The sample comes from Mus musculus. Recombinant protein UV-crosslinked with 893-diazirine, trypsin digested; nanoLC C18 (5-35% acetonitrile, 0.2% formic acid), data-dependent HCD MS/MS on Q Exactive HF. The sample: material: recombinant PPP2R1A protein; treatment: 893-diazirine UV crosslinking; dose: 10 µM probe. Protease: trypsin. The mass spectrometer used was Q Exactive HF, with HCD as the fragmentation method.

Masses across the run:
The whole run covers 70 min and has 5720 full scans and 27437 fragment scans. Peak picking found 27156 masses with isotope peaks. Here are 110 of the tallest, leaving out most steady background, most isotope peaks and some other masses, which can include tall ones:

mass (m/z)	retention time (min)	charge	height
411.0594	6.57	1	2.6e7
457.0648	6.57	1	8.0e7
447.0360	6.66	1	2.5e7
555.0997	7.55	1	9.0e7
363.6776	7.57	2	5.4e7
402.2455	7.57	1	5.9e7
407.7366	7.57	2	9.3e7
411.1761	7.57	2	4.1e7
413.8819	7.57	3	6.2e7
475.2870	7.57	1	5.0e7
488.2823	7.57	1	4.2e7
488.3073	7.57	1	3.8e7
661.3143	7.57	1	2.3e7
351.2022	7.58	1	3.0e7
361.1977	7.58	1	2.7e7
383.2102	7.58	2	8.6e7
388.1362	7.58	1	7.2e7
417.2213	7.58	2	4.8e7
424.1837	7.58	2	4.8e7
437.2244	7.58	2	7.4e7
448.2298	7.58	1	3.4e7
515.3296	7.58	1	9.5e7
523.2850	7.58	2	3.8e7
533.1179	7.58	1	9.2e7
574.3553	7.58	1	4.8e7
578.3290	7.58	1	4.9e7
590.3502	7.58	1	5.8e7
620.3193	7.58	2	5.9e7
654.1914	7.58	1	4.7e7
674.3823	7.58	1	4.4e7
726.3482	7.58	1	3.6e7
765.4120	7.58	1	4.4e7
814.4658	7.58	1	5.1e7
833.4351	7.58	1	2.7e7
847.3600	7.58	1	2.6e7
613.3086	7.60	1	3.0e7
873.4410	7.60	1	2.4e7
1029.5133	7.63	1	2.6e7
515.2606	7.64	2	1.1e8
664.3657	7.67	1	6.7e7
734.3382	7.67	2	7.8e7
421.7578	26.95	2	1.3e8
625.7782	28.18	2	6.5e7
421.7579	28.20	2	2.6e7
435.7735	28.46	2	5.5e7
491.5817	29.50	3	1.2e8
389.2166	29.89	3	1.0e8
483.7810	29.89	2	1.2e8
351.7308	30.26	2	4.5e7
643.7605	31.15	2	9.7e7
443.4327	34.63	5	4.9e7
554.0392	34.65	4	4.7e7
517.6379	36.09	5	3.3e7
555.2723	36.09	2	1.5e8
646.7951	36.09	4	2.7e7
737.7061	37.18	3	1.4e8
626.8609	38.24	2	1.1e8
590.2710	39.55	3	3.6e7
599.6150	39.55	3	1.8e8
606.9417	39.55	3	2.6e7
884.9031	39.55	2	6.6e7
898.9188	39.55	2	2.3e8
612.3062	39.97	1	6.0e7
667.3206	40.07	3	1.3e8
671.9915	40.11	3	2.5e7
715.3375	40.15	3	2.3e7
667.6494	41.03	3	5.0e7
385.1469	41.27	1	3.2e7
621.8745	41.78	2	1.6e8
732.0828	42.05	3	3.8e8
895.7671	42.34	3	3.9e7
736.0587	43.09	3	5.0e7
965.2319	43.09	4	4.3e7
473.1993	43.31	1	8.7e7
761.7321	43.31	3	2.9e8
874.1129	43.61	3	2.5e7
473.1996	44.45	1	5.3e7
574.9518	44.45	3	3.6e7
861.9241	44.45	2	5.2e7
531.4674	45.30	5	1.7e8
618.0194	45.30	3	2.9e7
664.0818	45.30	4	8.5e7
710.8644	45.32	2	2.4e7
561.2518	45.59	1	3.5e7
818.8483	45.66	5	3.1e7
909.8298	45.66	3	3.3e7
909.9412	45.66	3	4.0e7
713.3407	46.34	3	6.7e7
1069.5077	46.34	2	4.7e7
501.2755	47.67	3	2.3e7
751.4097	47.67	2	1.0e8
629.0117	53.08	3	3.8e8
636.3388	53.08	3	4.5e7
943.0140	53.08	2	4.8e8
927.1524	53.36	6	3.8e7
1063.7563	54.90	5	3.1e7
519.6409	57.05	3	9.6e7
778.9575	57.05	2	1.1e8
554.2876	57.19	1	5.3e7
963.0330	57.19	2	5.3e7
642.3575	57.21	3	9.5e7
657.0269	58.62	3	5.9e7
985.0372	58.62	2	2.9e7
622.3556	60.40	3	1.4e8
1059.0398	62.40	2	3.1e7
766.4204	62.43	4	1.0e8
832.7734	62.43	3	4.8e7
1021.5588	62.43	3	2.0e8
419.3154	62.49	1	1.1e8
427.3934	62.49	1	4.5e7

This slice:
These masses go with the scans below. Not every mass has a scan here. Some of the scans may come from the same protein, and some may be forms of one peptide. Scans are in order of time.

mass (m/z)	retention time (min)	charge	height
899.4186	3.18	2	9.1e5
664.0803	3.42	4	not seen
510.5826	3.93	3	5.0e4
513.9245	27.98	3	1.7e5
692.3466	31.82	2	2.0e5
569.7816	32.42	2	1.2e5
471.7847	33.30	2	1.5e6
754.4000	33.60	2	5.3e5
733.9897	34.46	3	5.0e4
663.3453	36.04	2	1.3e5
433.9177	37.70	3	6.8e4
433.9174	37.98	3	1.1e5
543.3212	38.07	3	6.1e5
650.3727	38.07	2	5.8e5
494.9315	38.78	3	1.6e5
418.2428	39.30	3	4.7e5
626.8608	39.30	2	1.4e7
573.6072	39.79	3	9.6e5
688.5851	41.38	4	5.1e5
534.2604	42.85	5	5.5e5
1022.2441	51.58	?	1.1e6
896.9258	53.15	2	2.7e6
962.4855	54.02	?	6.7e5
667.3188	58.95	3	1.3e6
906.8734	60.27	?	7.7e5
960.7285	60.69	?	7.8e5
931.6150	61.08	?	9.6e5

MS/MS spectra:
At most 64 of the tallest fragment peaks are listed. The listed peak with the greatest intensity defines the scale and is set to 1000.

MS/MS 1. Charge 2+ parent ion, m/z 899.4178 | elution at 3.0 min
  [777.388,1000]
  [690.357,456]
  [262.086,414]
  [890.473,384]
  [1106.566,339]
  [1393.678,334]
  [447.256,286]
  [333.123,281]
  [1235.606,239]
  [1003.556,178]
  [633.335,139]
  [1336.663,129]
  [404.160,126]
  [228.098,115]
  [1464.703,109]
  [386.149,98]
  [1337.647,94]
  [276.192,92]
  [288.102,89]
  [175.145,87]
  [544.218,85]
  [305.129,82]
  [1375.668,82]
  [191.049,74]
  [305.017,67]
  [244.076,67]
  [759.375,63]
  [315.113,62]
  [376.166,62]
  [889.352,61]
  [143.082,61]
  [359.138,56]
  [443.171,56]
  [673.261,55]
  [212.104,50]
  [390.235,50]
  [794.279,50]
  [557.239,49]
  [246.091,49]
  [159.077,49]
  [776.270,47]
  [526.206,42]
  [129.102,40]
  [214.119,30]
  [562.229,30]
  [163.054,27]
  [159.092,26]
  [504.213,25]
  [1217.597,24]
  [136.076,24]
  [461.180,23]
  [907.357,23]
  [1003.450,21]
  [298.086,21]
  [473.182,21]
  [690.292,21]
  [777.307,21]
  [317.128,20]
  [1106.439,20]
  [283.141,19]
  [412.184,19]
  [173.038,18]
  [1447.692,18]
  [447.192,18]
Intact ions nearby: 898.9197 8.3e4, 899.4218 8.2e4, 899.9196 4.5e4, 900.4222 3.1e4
Ranked matches: unidentified

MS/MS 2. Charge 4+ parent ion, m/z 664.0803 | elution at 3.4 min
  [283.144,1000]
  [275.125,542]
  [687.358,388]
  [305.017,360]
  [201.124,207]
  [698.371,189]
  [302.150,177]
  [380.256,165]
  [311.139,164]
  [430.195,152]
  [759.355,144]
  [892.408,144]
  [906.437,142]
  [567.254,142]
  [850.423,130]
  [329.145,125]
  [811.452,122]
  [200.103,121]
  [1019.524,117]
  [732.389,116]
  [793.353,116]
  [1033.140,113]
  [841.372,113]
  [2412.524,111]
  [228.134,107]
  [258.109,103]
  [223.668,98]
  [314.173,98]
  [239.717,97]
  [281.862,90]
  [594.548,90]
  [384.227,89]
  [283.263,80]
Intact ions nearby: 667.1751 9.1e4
Ranked matches: unidentified

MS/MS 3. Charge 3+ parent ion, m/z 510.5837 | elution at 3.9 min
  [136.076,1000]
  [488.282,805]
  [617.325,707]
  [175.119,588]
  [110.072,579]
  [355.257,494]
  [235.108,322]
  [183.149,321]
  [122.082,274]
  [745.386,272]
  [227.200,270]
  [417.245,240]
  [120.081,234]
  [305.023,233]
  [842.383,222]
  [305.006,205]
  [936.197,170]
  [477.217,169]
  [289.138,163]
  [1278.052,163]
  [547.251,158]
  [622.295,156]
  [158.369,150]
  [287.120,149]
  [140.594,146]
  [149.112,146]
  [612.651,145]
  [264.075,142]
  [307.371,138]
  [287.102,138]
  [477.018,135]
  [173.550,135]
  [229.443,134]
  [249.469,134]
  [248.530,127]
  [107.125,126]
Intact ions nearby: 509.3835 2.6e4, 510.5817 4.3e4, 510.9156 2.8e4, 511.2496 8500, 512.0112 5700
Ranked matches: not identified

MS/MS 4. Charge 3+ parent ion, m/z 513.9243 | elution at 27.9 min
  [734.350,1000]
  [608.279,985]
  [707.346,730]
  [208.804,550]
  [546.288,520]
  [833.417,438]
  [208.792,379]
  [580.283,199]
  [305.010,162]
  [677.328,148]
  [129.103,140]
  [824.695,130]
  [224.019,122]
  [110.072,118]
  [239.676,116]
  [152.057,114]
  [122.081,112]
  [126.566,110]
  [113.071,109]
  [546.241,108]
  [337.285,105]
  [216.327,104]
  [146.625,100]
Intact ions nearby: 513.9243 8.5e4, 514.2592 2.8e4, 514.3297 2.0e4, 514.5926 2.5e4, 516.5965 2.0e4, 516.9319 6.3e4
Ranked matches:
1. GHEGAGVVVGMGENVK | 90%
Marked peaks: 110.072 = H immonium, 129.103 = y1-18, 546.288 = y5, 580.283 = a7, 608.279 = b7, 677.328 = y6, 707.346 = b8, 734.350 = y7, 833.417 = y8

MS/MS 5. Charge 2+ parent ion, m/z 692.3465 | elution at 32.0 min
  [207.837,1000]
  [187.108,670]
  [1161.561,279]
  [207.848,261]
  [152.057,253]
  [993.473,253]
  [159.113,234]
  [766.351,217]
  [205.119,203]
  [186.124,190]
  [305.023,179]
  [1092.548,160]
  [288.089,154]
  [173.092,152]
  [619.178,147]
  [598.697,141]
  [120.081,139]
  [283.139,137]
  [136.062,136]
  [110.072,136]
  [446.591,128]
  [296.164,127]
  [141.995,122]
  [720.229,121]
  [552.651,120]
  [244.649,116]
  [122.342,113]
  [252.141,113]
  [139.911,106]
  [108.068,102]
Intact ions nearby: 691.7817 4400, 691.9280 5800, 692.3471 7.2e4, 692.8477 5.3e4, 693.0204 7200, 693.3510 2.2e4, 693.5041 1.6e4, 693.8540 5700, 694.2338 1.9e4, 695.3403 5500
Ranked matches:
1. ATDGGAHGVINVSVS | 90%
Marked peaks: 110.072 = H immonium, 173.092 = b2, 187.108 = y2-18, 205.119 = y2, 766.351 = b9, 993.473 = b11, 1092.548 = b12, 1161.561 = b13-18

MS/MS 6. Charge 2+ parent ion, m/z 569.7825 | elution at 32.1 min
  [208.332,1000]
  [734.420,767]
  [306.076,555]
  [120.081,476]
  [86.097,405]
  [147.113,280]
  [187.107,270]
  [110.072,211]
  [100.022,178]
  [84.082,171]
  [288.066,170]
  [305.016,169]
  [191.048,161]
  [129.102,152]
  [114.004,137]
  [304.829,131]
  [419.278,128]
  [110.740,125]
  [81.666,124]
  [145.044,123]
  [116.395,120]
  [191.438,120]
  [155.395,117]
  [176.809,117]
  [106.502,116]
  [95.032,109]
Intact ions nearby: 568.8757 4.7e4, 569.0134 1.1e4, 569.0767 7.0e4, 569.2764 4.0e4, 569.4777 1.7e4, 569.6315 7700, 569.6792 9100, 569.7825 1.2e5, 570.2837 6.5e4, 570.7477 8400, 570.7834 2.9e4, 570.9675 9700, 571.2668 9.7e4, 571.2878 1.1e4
Ranked matches:
1. CSDVFNQVVK | 80%
Marked peaks: 84.082 = K-17 immonium, 120.081 = F immonium, 129.102 = y1-18, 147.113 = y1, 191.048 = b2, 288.066 = b3-18, 306.076 = b3, 734.420 = y6

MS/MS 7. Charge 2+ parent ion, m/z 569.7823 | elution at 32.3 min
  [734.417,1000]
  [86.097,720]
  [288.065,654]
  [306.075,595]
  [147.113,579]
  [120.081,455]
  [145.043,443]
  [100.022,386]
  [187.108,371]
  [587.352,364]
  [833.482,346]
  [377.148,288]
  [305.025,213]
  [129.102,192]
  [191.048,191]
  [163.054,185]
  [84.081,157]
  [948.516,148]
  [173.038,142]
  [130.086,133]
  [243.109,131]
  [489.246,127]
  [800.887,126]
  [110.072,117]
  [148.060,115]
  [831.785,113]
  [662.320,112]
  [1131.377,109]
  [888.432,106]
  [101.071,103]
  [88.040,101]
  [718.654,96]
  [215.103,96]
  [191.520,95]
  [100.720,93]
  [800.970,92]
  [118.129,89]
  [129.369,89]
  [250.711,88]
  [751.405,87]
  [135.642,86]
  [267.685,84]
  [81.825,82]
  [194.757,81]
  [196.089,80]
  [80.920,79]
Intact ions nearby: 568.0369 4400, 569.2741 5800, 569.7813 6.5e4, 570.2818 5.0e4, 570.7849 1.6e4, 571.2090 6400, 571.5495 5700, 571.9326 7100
Ranked matches:
1. CSDVFNQVVK | 99%
Marked peaks: 84.081 = K-17 immonium, 88.040 = D immonium, 101.071 = Q immonium, 120.081 = F immonium, 129.102 = y1-18, 130.086 = y1-17, 147.113 = y1, 163.054 = a2, 173.038 = b2-18, 187.108 = int(DV-28), 191.048 = b2, 215.103 = int(DV), 243.109 = int(NQ), 288.065 = b3-18, 306.075 = b3, 489.246 = int(VFNQ), 587.352 = y5, 734.417 = y6, 833.482 = y7, 948.516 = y8

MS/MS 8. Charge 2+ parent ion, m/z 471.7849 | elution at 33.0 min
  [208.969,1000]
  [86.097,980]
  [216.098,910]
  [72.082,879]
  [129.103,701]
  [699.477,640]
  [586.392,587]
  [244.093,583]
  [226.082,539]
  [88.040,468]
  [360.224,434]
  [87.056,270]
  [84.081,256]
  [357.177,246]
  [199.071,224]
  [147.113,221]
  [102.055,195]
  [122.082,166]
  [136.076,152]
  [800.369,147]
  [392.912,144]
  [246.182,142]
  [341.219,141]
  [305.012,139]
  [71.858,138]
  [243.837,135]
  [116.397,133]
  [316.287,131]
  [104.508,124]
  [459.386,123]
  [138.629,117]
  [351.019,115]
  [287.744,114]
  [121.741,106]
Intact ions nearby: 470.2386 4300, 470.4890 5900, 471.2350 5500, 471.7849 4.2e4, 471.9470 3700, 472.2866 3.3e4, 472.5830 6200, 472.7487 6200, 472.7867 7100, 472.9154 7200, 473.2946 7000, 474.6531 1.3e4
Ranked matches:
1. NELLINVK | 98%
Marked peaks: 72.082 = V immonium, 84.081 = K-17 immonium, 86.097 = L/I immonium, 87.056 = a1, 102.055 = E immonium, 129.103 = y1-18, 147.113 = y1, 216.098 = a2, 226.082 = b2-18, 244.093 = b2, 246.182 = y2, 341.219 = int(LIN), 357.177 = b3, 360.224 = y3, 586.392 = y5, 699.477 = y6

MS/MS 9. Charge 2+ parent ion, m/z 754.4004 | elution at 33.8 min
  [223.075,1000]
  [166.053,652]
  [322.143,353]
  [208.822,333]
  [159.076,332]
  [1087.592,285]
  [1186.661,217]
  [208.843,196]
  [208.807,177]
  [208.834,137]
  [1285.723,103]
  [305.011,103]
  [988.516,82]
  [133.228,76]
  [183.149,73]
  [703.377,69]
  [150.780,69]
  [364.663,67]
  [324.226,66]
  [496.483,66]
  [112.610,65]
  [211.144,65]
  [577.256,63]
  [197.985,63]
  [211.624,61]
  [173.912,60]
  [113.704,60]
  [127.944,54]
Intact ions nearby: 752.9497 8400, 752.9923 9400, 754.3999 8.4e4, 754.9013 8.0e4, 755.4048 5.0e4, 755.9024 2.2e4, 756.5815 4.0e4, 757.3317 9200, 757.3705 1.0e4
Ranked matches:
1. LPLVGGHEGAGVVVGM[+15.9949] | 90%
Marked peaks: 159.076 = y2-64, 166.053 = y1, 183.149 = a2, 211.144 = b2, 223.075 = y2, 322.143 = y3, 324.226 = b3, 988.516 = b11, 1087.592 = b12, 1186.661 = b13, 1285.723 = b14

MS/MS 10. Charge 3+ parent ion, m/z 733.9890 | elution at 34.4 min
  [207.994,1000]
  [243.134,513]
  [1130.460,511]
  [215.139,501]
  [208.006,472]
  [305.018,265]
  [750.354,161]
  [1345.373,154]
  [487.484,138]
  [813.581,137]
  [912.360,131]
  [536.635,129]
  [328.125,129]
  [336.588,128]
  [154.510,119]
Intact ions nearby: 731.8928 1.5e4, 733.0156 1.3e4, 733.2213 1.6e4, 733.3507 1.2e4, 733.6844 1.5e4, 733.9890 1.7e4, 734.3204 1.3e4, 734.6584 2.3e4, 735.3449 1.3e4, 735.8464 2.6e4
Ranked matches:
1. IEEELGDNAVFAGENFHHGD | 60%
Marked peaks: 215.139 = a2, 243.134 = b2, 328.125 = y3, 912.360 = y8, 1130.460 = y10

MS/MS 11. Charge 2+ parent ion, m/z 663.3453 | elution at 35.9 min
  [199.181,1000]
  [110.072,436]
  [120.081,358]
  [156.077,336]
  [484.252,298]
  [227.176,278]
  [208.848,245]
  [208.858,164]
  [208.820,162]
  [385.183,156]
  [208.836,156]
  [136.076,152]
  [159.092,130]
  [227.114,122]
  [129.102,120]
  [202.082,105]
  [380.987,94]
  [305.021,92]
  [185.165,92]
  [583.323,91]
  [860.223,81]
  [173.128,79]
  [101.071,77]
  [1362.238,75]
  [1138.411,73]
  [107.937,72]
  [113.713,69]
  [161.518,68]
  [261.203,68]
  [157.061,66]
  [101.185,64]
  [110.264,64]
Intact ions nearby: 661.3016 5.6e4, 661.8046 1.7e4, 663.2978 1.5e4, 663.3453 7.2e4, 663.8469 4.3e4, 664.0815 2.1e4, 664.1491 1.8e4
Ranked matches: no reliable match

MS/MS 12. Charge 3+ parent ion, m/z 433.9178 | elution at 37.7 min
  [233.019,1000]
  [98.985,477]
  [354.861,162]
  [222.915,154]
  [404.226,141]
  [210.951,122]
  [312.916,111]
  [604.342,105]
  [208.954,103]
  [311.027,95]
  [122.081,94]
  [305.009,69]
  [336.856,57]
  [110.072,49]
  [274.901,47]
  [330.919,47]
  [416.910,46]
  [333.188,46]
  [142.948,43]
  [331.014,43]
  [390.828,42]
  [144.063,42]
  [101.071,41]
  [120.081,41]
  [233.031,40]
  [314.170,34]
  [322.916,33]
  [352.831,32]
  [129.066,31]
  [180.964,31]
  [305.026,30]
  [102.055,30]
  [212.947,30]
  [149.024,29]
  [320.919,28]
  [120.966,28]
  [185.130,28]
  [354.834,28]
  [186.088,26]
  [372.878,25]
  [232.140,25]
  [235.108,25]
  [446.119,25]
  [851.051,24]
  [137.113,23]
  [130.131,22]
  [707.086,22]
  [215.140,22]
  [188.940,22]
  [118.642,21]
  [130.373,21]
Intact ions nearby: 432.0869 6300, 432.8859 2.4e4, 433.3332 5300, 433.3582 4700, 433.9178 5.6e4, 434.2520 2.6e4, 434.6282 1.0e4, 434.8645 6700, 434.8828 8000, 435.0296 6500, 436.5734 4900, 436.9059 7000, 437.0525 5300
Ranked matches:
1. GANAILGVSLAASR | 50%
Marked peaks: 101.071 = a2, 129.066 = b2, 333.188 = y3, 404.226 = y4, 604.342 = y6

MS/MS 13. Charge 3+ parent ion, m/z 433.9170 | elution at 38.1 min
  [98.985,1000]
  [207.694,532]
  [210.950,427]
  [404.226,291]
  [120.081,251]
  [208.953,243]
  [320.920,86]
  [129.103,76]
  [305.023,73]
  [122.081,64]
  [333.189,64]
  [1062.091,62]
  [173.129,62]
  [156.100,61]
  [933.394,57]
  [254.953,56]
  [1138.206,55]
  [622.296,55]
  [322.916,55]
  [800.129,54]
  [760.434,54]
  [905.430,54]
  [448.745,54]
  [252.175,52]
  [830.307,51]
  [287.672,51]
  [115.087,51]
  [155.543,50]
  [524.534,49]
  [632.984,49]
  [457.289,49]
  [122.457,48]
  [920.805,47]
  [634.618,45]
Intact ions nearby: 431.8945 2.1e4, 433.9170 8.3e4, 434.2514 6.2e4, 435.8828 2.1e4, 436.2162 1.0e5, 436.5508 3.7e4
Ranked matches:
1. GANAILGVSLAASR | 60%
Marked peaks: 333.189 = y3, 404.226 = y4, 760.434 = y8

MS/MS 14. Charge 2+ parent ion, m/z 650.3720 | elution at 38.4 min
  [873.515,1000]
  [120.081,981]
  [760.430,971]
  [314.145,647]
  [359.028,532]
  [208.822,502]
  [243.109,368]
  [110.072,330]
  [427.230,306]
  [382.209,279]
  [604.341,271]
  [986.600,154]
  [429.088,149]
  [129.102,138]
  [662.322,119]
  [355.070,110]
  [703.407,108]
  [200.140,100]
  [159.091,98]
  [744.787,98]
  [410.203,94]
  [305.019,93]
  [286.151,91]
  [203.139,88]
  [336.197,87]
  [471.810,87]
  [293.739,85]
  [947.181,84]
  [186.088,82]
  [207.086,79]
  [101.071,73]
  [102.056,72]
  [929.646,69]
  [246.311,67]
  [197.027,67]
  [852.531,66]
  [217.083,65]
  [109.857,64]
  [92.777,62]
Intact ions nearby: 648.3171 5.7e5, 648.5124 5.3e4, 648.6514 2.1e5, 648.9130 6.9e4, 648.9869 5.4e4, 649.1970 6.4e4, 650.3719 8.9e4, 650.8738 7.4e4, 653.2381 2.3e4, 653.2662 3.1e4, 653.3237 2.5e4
Ranked matches:
1. GANAILGVSLAASR | 90%
Marked peaks: 101.071 = a2, 186.088 = int(AN), 243.109 = b3, 286.151 = a4, 314.145 = b4, 410.203 = b5-17, 427.230 = b5, 604.341 = y6, 703.407 = y7, 760.430 = y8, 873.515 = y9, 986.600 = y10

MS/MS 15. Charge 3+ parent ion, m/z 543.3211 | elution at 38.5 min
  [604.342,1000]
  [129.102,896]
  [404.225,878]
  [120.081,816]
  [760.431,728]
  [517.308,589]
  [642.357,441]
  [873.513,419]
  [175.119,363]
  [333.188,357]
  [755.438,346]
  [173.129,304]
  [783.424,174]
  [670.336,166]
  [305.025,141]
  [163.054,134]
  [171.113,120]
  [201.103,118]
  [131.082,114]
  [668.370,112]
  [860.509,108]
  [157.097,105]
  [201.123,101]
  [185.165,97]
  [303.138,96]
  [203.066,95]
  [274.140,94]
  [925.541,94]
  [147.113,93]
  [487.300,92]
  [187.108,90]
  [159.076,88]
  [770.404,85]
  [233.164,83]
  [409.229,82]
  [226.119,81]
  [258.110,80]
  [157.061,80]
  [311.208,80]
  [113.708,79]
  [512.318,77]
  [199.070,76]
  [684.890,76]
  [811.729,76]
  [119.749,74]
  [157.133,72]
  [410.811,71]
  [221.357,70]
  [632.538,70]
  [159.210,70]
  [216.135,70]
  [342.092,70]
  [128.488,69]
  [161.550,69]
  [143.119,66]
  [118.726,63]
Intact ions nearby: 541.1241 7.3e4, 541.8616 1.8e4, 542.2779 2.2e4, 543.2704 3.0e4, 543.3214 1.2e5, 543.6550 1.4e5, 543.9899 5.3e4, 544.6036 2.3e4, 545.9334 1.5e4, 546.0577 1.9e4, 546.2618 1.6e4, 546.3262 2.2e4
Against scan 14, the neutral mass is about 328.21 Da heavier. The two peak together, so the shorter may have broken off the longer in the ion source. The peaks in common include that scan's y6, y8 and y9. Moved by the same mass: scan 14's b4 to 642.357 (b7 here), b5 to 755.438 (b8 here).
Ranked matches:
1. SKLGANAILGVSLAASR | 99%
Marked peaks: 129.102 = int(GV-28), 131.082 = int(AS-28), 143.119 = int(LG-28), 157.097 = int(GV), 159.076 = int(AS), 171.113 = int(LG), 173.129 = int(SL-28), 175.119 = y1, 187.108 = int(VS), 201.123 = int(SL), 216.135 = b2, 311.208 = b3-18, 333.188 = y3, 404.225 = y4, 517.308 = y5, 604.342 = y6, 642.357 = b7, 755.438 = b8, 760.431 = y8, 873.513 = y9, 925.541 = b10

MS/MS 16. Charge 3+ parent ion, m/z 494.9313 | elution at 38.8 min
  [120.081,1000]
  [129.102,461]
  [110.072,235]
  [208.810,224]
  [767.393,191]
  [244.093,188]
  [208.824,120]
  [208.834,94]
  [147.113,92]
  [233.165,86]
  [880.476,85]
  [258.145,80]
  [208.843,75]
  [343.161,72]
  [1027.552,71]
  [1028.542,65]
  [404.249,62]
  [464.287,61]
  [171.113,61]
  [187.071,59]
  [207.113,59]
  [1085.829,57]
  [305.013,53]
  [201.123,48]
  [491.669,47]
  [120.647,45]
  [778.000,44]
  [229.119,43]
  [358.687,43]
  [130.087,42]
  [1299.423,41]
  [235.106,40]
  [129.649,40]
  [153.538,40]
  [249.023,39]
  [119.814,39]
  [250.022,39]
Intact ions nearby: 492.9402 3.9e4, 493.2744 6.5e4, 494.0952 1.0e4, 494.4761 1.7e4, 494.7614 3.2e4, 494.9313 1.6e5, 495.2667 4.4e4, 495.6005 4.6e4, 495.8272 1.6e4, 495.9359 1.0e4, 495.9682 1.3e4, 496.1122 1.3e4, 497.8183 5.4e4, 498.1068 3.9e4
Ranked matches:
1. IGGEVFIDFTKEK | 99%
Marked peaks: 120.081 = F immonium, 129.102 = y1-18, 130.087 = y1-17, 147.113 = y1, 171.113 = b2, 187.071 = int(GE), 201.123 = int(EV-28), 229.119 = int(EV), 244.093 = int(GGE), 258.145 = y2-18, 343.161 = int(GGEV), 404.249 = y3, 767.393 = y6, 880.476 = y7, 1027.552 = y8

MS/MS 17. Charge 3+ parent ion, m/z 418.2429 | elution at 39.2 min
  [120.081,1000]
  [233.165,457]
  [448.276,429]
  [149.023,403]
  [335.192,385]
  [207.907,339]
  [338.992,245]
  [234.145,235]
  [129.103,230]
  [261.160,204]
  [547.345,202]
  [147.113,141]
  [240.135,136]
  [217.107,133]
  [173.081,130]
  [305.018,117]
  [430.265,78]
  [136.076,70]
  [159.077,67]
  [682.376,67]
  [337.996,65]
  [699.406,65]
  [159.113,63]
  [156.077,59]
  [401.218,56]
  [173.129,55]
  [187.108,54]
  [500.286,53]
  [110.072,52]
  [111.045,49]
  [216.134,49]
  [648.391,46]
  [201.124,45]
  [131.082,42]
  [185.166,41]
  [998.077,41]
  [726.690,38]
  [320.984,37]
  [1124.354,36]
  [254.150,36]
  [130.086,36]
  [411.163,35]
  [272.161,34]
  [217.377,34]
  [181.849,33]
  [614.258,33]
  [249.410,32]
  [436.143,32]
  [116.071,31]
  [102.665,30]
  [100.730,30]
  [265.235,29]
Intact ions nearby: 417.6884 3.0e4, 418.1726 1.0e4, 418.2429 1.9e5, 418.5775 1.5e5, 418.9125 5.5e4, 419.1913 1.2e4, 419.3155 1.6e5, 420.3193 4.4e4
Ranked matches:
1. FLASVSTVLTSK | 90%
2. FIASVSTVLTSK | 10%
Marked peaks (best match): 120.081 = F immonium, 129.103 = y1-18, 130.086 = y1-17, 131.082 = int(AS-28), 147.113 = y1, 159.077 = int(AS), 159.113 = int(SV-28), 173.129 = int(TV-28), 187.108 = int(SV), 201.124 = int(TV), 216.134 = y2-18, 233.165 = a2, 234.145 = y2, 254.150 = int(LAS-18), 261.160 = b2, 272.161 = int(LAS), 335.192 = y3, 401.218 = b4-18, 430.265 = y4-18, 448.276 = y4, 500.286 = b5-18, 547.345 = y5, 648.391 = y6

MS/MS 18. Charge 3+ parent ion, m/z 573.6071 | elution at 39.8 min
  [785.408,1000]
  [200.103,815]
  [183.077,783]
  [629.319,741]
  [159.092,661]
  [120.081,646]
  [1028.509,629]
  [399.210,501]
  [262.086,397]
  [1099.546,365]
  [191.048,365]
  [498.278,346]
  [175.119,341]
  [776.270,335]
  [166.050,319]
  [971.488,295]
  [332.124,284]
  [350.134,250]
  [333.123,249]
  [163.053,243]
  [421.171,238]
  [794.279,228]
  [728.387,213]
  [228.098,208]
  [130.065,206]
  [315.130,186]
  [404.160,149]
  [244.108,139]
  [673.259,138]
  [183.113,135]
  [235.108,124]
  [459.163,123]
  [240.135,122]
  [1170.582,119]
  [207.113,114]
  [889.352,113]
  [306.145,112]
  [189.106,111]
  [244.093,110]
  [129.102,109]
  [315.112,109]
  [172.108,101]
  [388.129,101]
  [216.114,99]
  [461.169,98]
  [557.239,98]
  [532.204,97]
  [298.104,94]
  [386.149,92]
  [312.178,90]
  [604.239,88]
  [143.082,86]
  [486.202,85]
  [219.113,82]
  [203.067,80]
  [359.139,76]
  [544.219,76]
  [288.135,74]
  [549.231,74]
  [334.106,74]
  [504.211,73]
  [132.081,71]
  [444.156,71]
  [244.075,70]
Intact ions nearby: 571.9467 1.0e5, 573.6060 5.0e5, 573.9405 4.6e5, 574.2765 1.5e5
Ranked matches:
1. AQDSFAAGWGVMVSHR | 99%
Marked peaks: 120.081 = F immonium, 143.082 = int(AA), 159.092 = W immonium, 172.108 = a2, 175.119 = y1, 183.077 = b2-17, 200.103 = b2, 203.067 = int(DS), 207.113 = int(SF-28), 216.114 = int(GW-28), 219.113 = int(FA), 235.108 = int(SF), 244.093 = int(QD), 244.108 = int(GW), 288.135 = int(GVM), 298.104 = b3-17, 306.145 = int(SFA), 312.178 = y2, 315.130 = b3, 332.124 = int(DSF-18), 350.134 = int(DSF), 399.210 = y3, 421.171 = int(DSFA), 498.278 = y4, 532.204 = b5-17, 549.231 = b5, 629.319 = y5, 728.387 = y6, 785.408 = y7, 971.488 = y8, 1028.509 = y9, 1099.546 = y10, 1170.582 = y11

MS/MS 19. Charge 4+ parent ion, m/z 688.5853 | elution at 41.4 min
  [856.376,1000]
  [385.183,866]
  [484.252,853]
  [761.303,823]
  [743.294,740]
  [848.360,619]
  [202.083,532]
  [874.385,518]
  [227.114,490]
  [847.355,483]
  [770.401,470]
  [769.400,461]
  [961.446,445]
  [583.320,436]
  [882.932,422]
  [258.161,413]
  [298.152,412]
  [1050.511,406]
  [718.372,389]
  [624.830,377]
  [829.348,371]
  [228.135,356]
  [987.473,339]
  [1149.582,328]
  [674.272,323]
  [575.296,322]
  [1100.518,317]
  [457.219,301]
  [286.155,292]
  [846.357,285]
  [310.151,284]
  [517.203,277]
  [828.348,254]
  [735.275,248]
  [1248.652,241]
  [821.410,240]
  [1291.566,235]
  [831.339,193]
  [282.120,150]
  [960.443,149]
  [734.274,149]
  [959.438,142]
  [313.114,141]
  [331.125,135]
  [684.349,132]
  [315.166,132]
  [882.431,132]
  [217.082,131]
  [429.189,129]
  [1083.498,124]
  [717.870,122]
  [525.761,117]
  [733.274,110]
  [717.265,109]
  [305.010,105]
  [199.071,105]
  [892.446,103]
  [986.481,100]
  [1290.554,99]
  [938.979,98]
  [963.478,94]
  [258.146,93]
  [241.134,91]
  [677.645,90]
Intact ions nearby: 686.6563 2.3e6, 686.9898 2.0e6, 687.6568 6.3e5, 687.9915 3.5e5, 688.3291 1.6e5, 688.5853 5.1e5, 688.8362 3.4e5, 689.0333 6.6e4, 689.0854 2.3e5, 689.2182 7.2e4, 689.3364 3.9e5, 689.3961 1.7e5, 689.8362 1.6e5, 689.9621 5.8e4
Ranked matches: no peptide assigned

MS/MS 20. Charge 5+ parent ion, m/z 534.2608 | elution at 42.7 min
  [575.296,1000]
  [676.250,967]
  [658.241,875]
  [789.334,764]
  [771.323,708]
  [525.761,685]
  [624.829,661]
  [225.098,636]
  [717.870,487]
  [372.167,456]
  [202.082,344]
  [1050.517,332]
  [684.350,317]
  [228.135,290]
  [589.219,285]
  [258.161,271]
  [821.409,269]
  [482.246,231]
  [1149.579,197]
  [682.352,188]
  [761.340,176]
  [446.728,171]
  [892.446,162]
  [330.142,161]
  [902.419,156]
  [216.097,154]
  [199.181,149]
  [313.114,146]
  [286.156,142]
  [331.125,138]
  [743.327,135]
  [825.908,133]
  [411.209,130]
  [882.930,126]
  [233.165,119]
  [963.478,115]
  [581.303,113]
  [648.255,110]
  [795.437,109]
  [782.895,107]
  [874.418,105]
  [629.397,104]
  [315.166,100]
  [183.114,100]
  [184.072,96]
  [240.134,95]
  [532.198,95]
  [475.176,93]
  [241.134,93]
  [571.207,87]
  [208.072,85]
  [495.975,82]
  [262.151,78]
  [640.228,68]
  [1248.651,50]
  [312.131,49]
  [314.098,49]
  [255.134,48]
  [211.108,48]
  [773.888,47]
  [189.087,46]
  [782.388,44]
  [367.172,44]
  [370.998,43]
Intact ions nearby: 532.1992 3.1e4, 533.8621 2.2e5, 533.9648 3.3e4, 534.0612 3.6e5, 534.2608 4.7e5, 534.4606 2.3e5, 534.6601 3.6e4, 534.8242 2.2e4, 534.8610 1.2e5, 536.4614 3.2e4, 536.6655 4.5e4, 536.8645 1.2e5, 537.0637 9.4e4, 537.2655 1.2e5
Ranked matches: unknown

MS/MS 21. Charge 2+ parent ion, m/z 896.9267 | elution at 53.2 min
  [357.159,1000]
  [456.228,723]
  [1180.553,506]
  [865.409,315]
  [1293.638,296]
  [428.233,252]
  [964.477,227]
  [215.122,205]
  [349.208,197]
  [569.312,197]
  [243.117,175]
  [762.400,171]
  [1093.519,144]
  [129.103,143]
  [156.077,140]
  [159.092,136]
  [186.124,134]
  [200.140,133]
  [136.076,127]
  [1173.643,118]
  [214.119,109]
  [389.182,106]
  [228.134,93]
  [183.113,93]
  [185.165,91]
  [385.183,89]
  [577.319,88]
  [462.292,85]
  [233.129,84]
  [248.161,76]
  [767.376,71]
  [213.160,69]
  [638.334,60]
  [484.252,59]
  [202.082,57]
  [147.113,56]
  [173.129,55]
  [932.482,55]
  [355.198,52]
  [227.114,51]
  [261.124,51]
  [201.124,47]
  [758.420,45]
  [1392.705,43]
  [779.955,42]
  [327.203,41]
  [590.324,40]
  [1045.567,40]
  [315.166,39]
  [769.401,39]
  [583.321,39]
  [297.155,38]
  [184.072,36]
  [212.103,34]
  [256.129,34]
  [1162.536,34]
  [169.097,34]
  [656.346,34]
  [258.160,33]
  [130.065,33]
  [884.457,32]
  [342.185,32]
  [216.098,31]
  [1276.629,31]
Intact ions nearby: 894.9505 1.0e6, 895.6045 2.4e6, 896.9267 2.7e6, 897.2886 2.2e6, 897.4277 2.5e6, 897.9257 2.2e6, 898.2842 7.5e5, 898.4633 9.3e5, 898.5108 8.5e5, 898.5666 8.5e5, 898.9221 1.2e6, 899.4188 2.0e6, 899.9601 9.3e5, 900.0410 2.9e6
Ranked matches: not identified

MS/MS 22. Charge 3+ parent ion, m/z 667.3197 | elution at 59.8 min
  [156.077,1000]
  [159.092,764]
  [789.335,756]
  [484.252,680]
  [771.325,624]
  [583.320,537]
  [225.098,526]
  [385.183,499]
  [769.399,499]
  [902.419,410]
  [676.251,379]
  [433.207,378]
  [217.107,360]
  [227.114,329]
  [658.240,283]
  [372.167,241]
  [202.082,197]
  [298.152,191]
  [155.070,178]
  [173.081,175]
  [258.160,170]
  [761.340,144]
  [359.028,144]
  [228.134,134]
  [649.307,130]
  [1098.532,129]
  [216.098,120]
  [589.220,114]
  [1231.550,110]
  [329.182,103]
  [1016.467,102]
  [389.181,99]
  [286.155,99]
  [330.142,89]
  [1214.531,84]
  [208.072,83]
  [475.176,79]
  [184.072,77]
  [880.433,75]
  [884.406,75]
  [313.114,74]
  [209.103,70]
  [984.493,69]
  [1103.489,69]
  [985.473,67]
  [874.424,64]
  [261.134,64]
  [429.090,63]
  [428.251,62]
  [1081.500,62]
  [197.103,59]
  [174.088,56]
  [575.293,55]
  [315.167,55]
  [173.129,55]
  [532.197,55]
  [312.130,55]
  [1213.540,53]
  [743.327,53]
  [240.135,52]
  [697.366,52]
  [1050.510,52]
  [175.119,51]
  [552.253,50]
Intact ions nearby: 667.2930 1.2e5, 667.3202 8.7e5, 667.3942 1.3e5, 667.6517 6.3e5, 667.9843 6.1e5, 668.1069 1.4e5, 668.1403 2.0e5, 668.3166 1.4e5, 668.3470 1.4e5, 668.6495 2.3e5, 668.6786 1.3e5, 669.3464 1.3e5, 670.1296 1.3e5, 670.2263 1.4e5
Ranked matches: no reliable match

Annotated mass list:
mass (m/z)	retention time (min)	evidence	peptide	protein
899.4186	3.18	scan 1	unassigned	-
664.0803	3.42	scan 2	unassigned	-
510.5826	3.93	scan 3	unassigned	-
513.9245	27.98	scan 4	GHEGAGVVVGMGENVK	ADH1 of Saccharomyces cerevisiae, a contaminant
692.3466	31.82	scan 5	ATDGGAHGVINVSVS	ADH1 of Saccharomyces cerevisiae, a contaminant
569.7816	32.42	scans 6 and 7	CSDVFNQVVK	ADH1 of Saccharomyces cerevisiae, a contaminant
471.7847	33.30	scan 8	NELLINVK	ADH1 of Saccharomyces cerevisiae, a contaminant
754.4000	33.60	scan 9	LPLVGGHEGAGVVVGM[+15.9949]	ADH1 of Saccharomyces cerevisiae, a contaminant
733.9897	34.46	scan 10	IEEELGDNAVFAGENFHHGD (uncertain)	ENO1 of Saccharomyces cerevisiae, a contaminant, if the peptide is right
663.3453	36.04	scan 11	unassigned	-
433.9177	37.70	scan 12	GANAILGVSLAASR (only a guess)	ENO1 of Saccharomyces cerevisiae, a contaminant, if the peptide is right
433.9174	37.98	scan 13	GANAILGVSLAASR (uncertain)	ENO1 of Saccharomyces cerevisiae, a contaminant, if the peptide is right
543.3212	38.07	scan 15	SKLGANAILGVSLAASR	ENO1 of Saccharomyces cerevisiae, a contaminant
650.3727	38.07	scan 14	GANAILGVSLAASR	ENO1 of Saccharomyces cerevisiae, a contaminant
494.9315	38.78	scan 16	IGGEVFIDFTKEK	ADH1 of Saccharomyces cerevisiae, a contaminant
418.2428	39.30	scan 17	FLASVSTVLTSK	-
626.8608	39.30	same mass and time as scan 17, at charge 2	FLASVSTVLTSK	-
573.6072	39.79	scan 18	AQDSFAAGWGVMVSHR	ENO1 of Saccharomyces cerevisiae, a contaminant
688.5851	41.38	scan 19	unassigned	-
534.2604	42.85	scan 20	unassigned	-
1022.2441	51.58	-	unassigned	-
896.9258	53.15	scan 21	unassigned	-
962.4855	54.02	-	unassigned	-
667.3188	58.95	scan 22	unassigned	-
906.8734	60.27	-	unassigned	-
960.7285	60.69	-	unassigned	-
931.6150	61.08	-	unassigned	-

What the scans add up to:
- Scans 4, 5, 7, 8, 9 and 16: 6 peptides of Alcohol dehydrogenase 1 (ADH1, P00330, Saccharomyces cerevisiae), a common contaminant. These scans cover residues 32-39, 61-81, 214-226, 235-249 and 278-287 of its 348 residues. Scan 6 may belong here too.
- Scans 14, 15 and 18: 3 peptides of Enolase 1 (ENO1, P00924, Saccharomyces cerevisiae), a common contaminant. These scans cover residues 104-120 and 360-375 of its 437 residues. Scans 10, 12 and 13 may belong here too.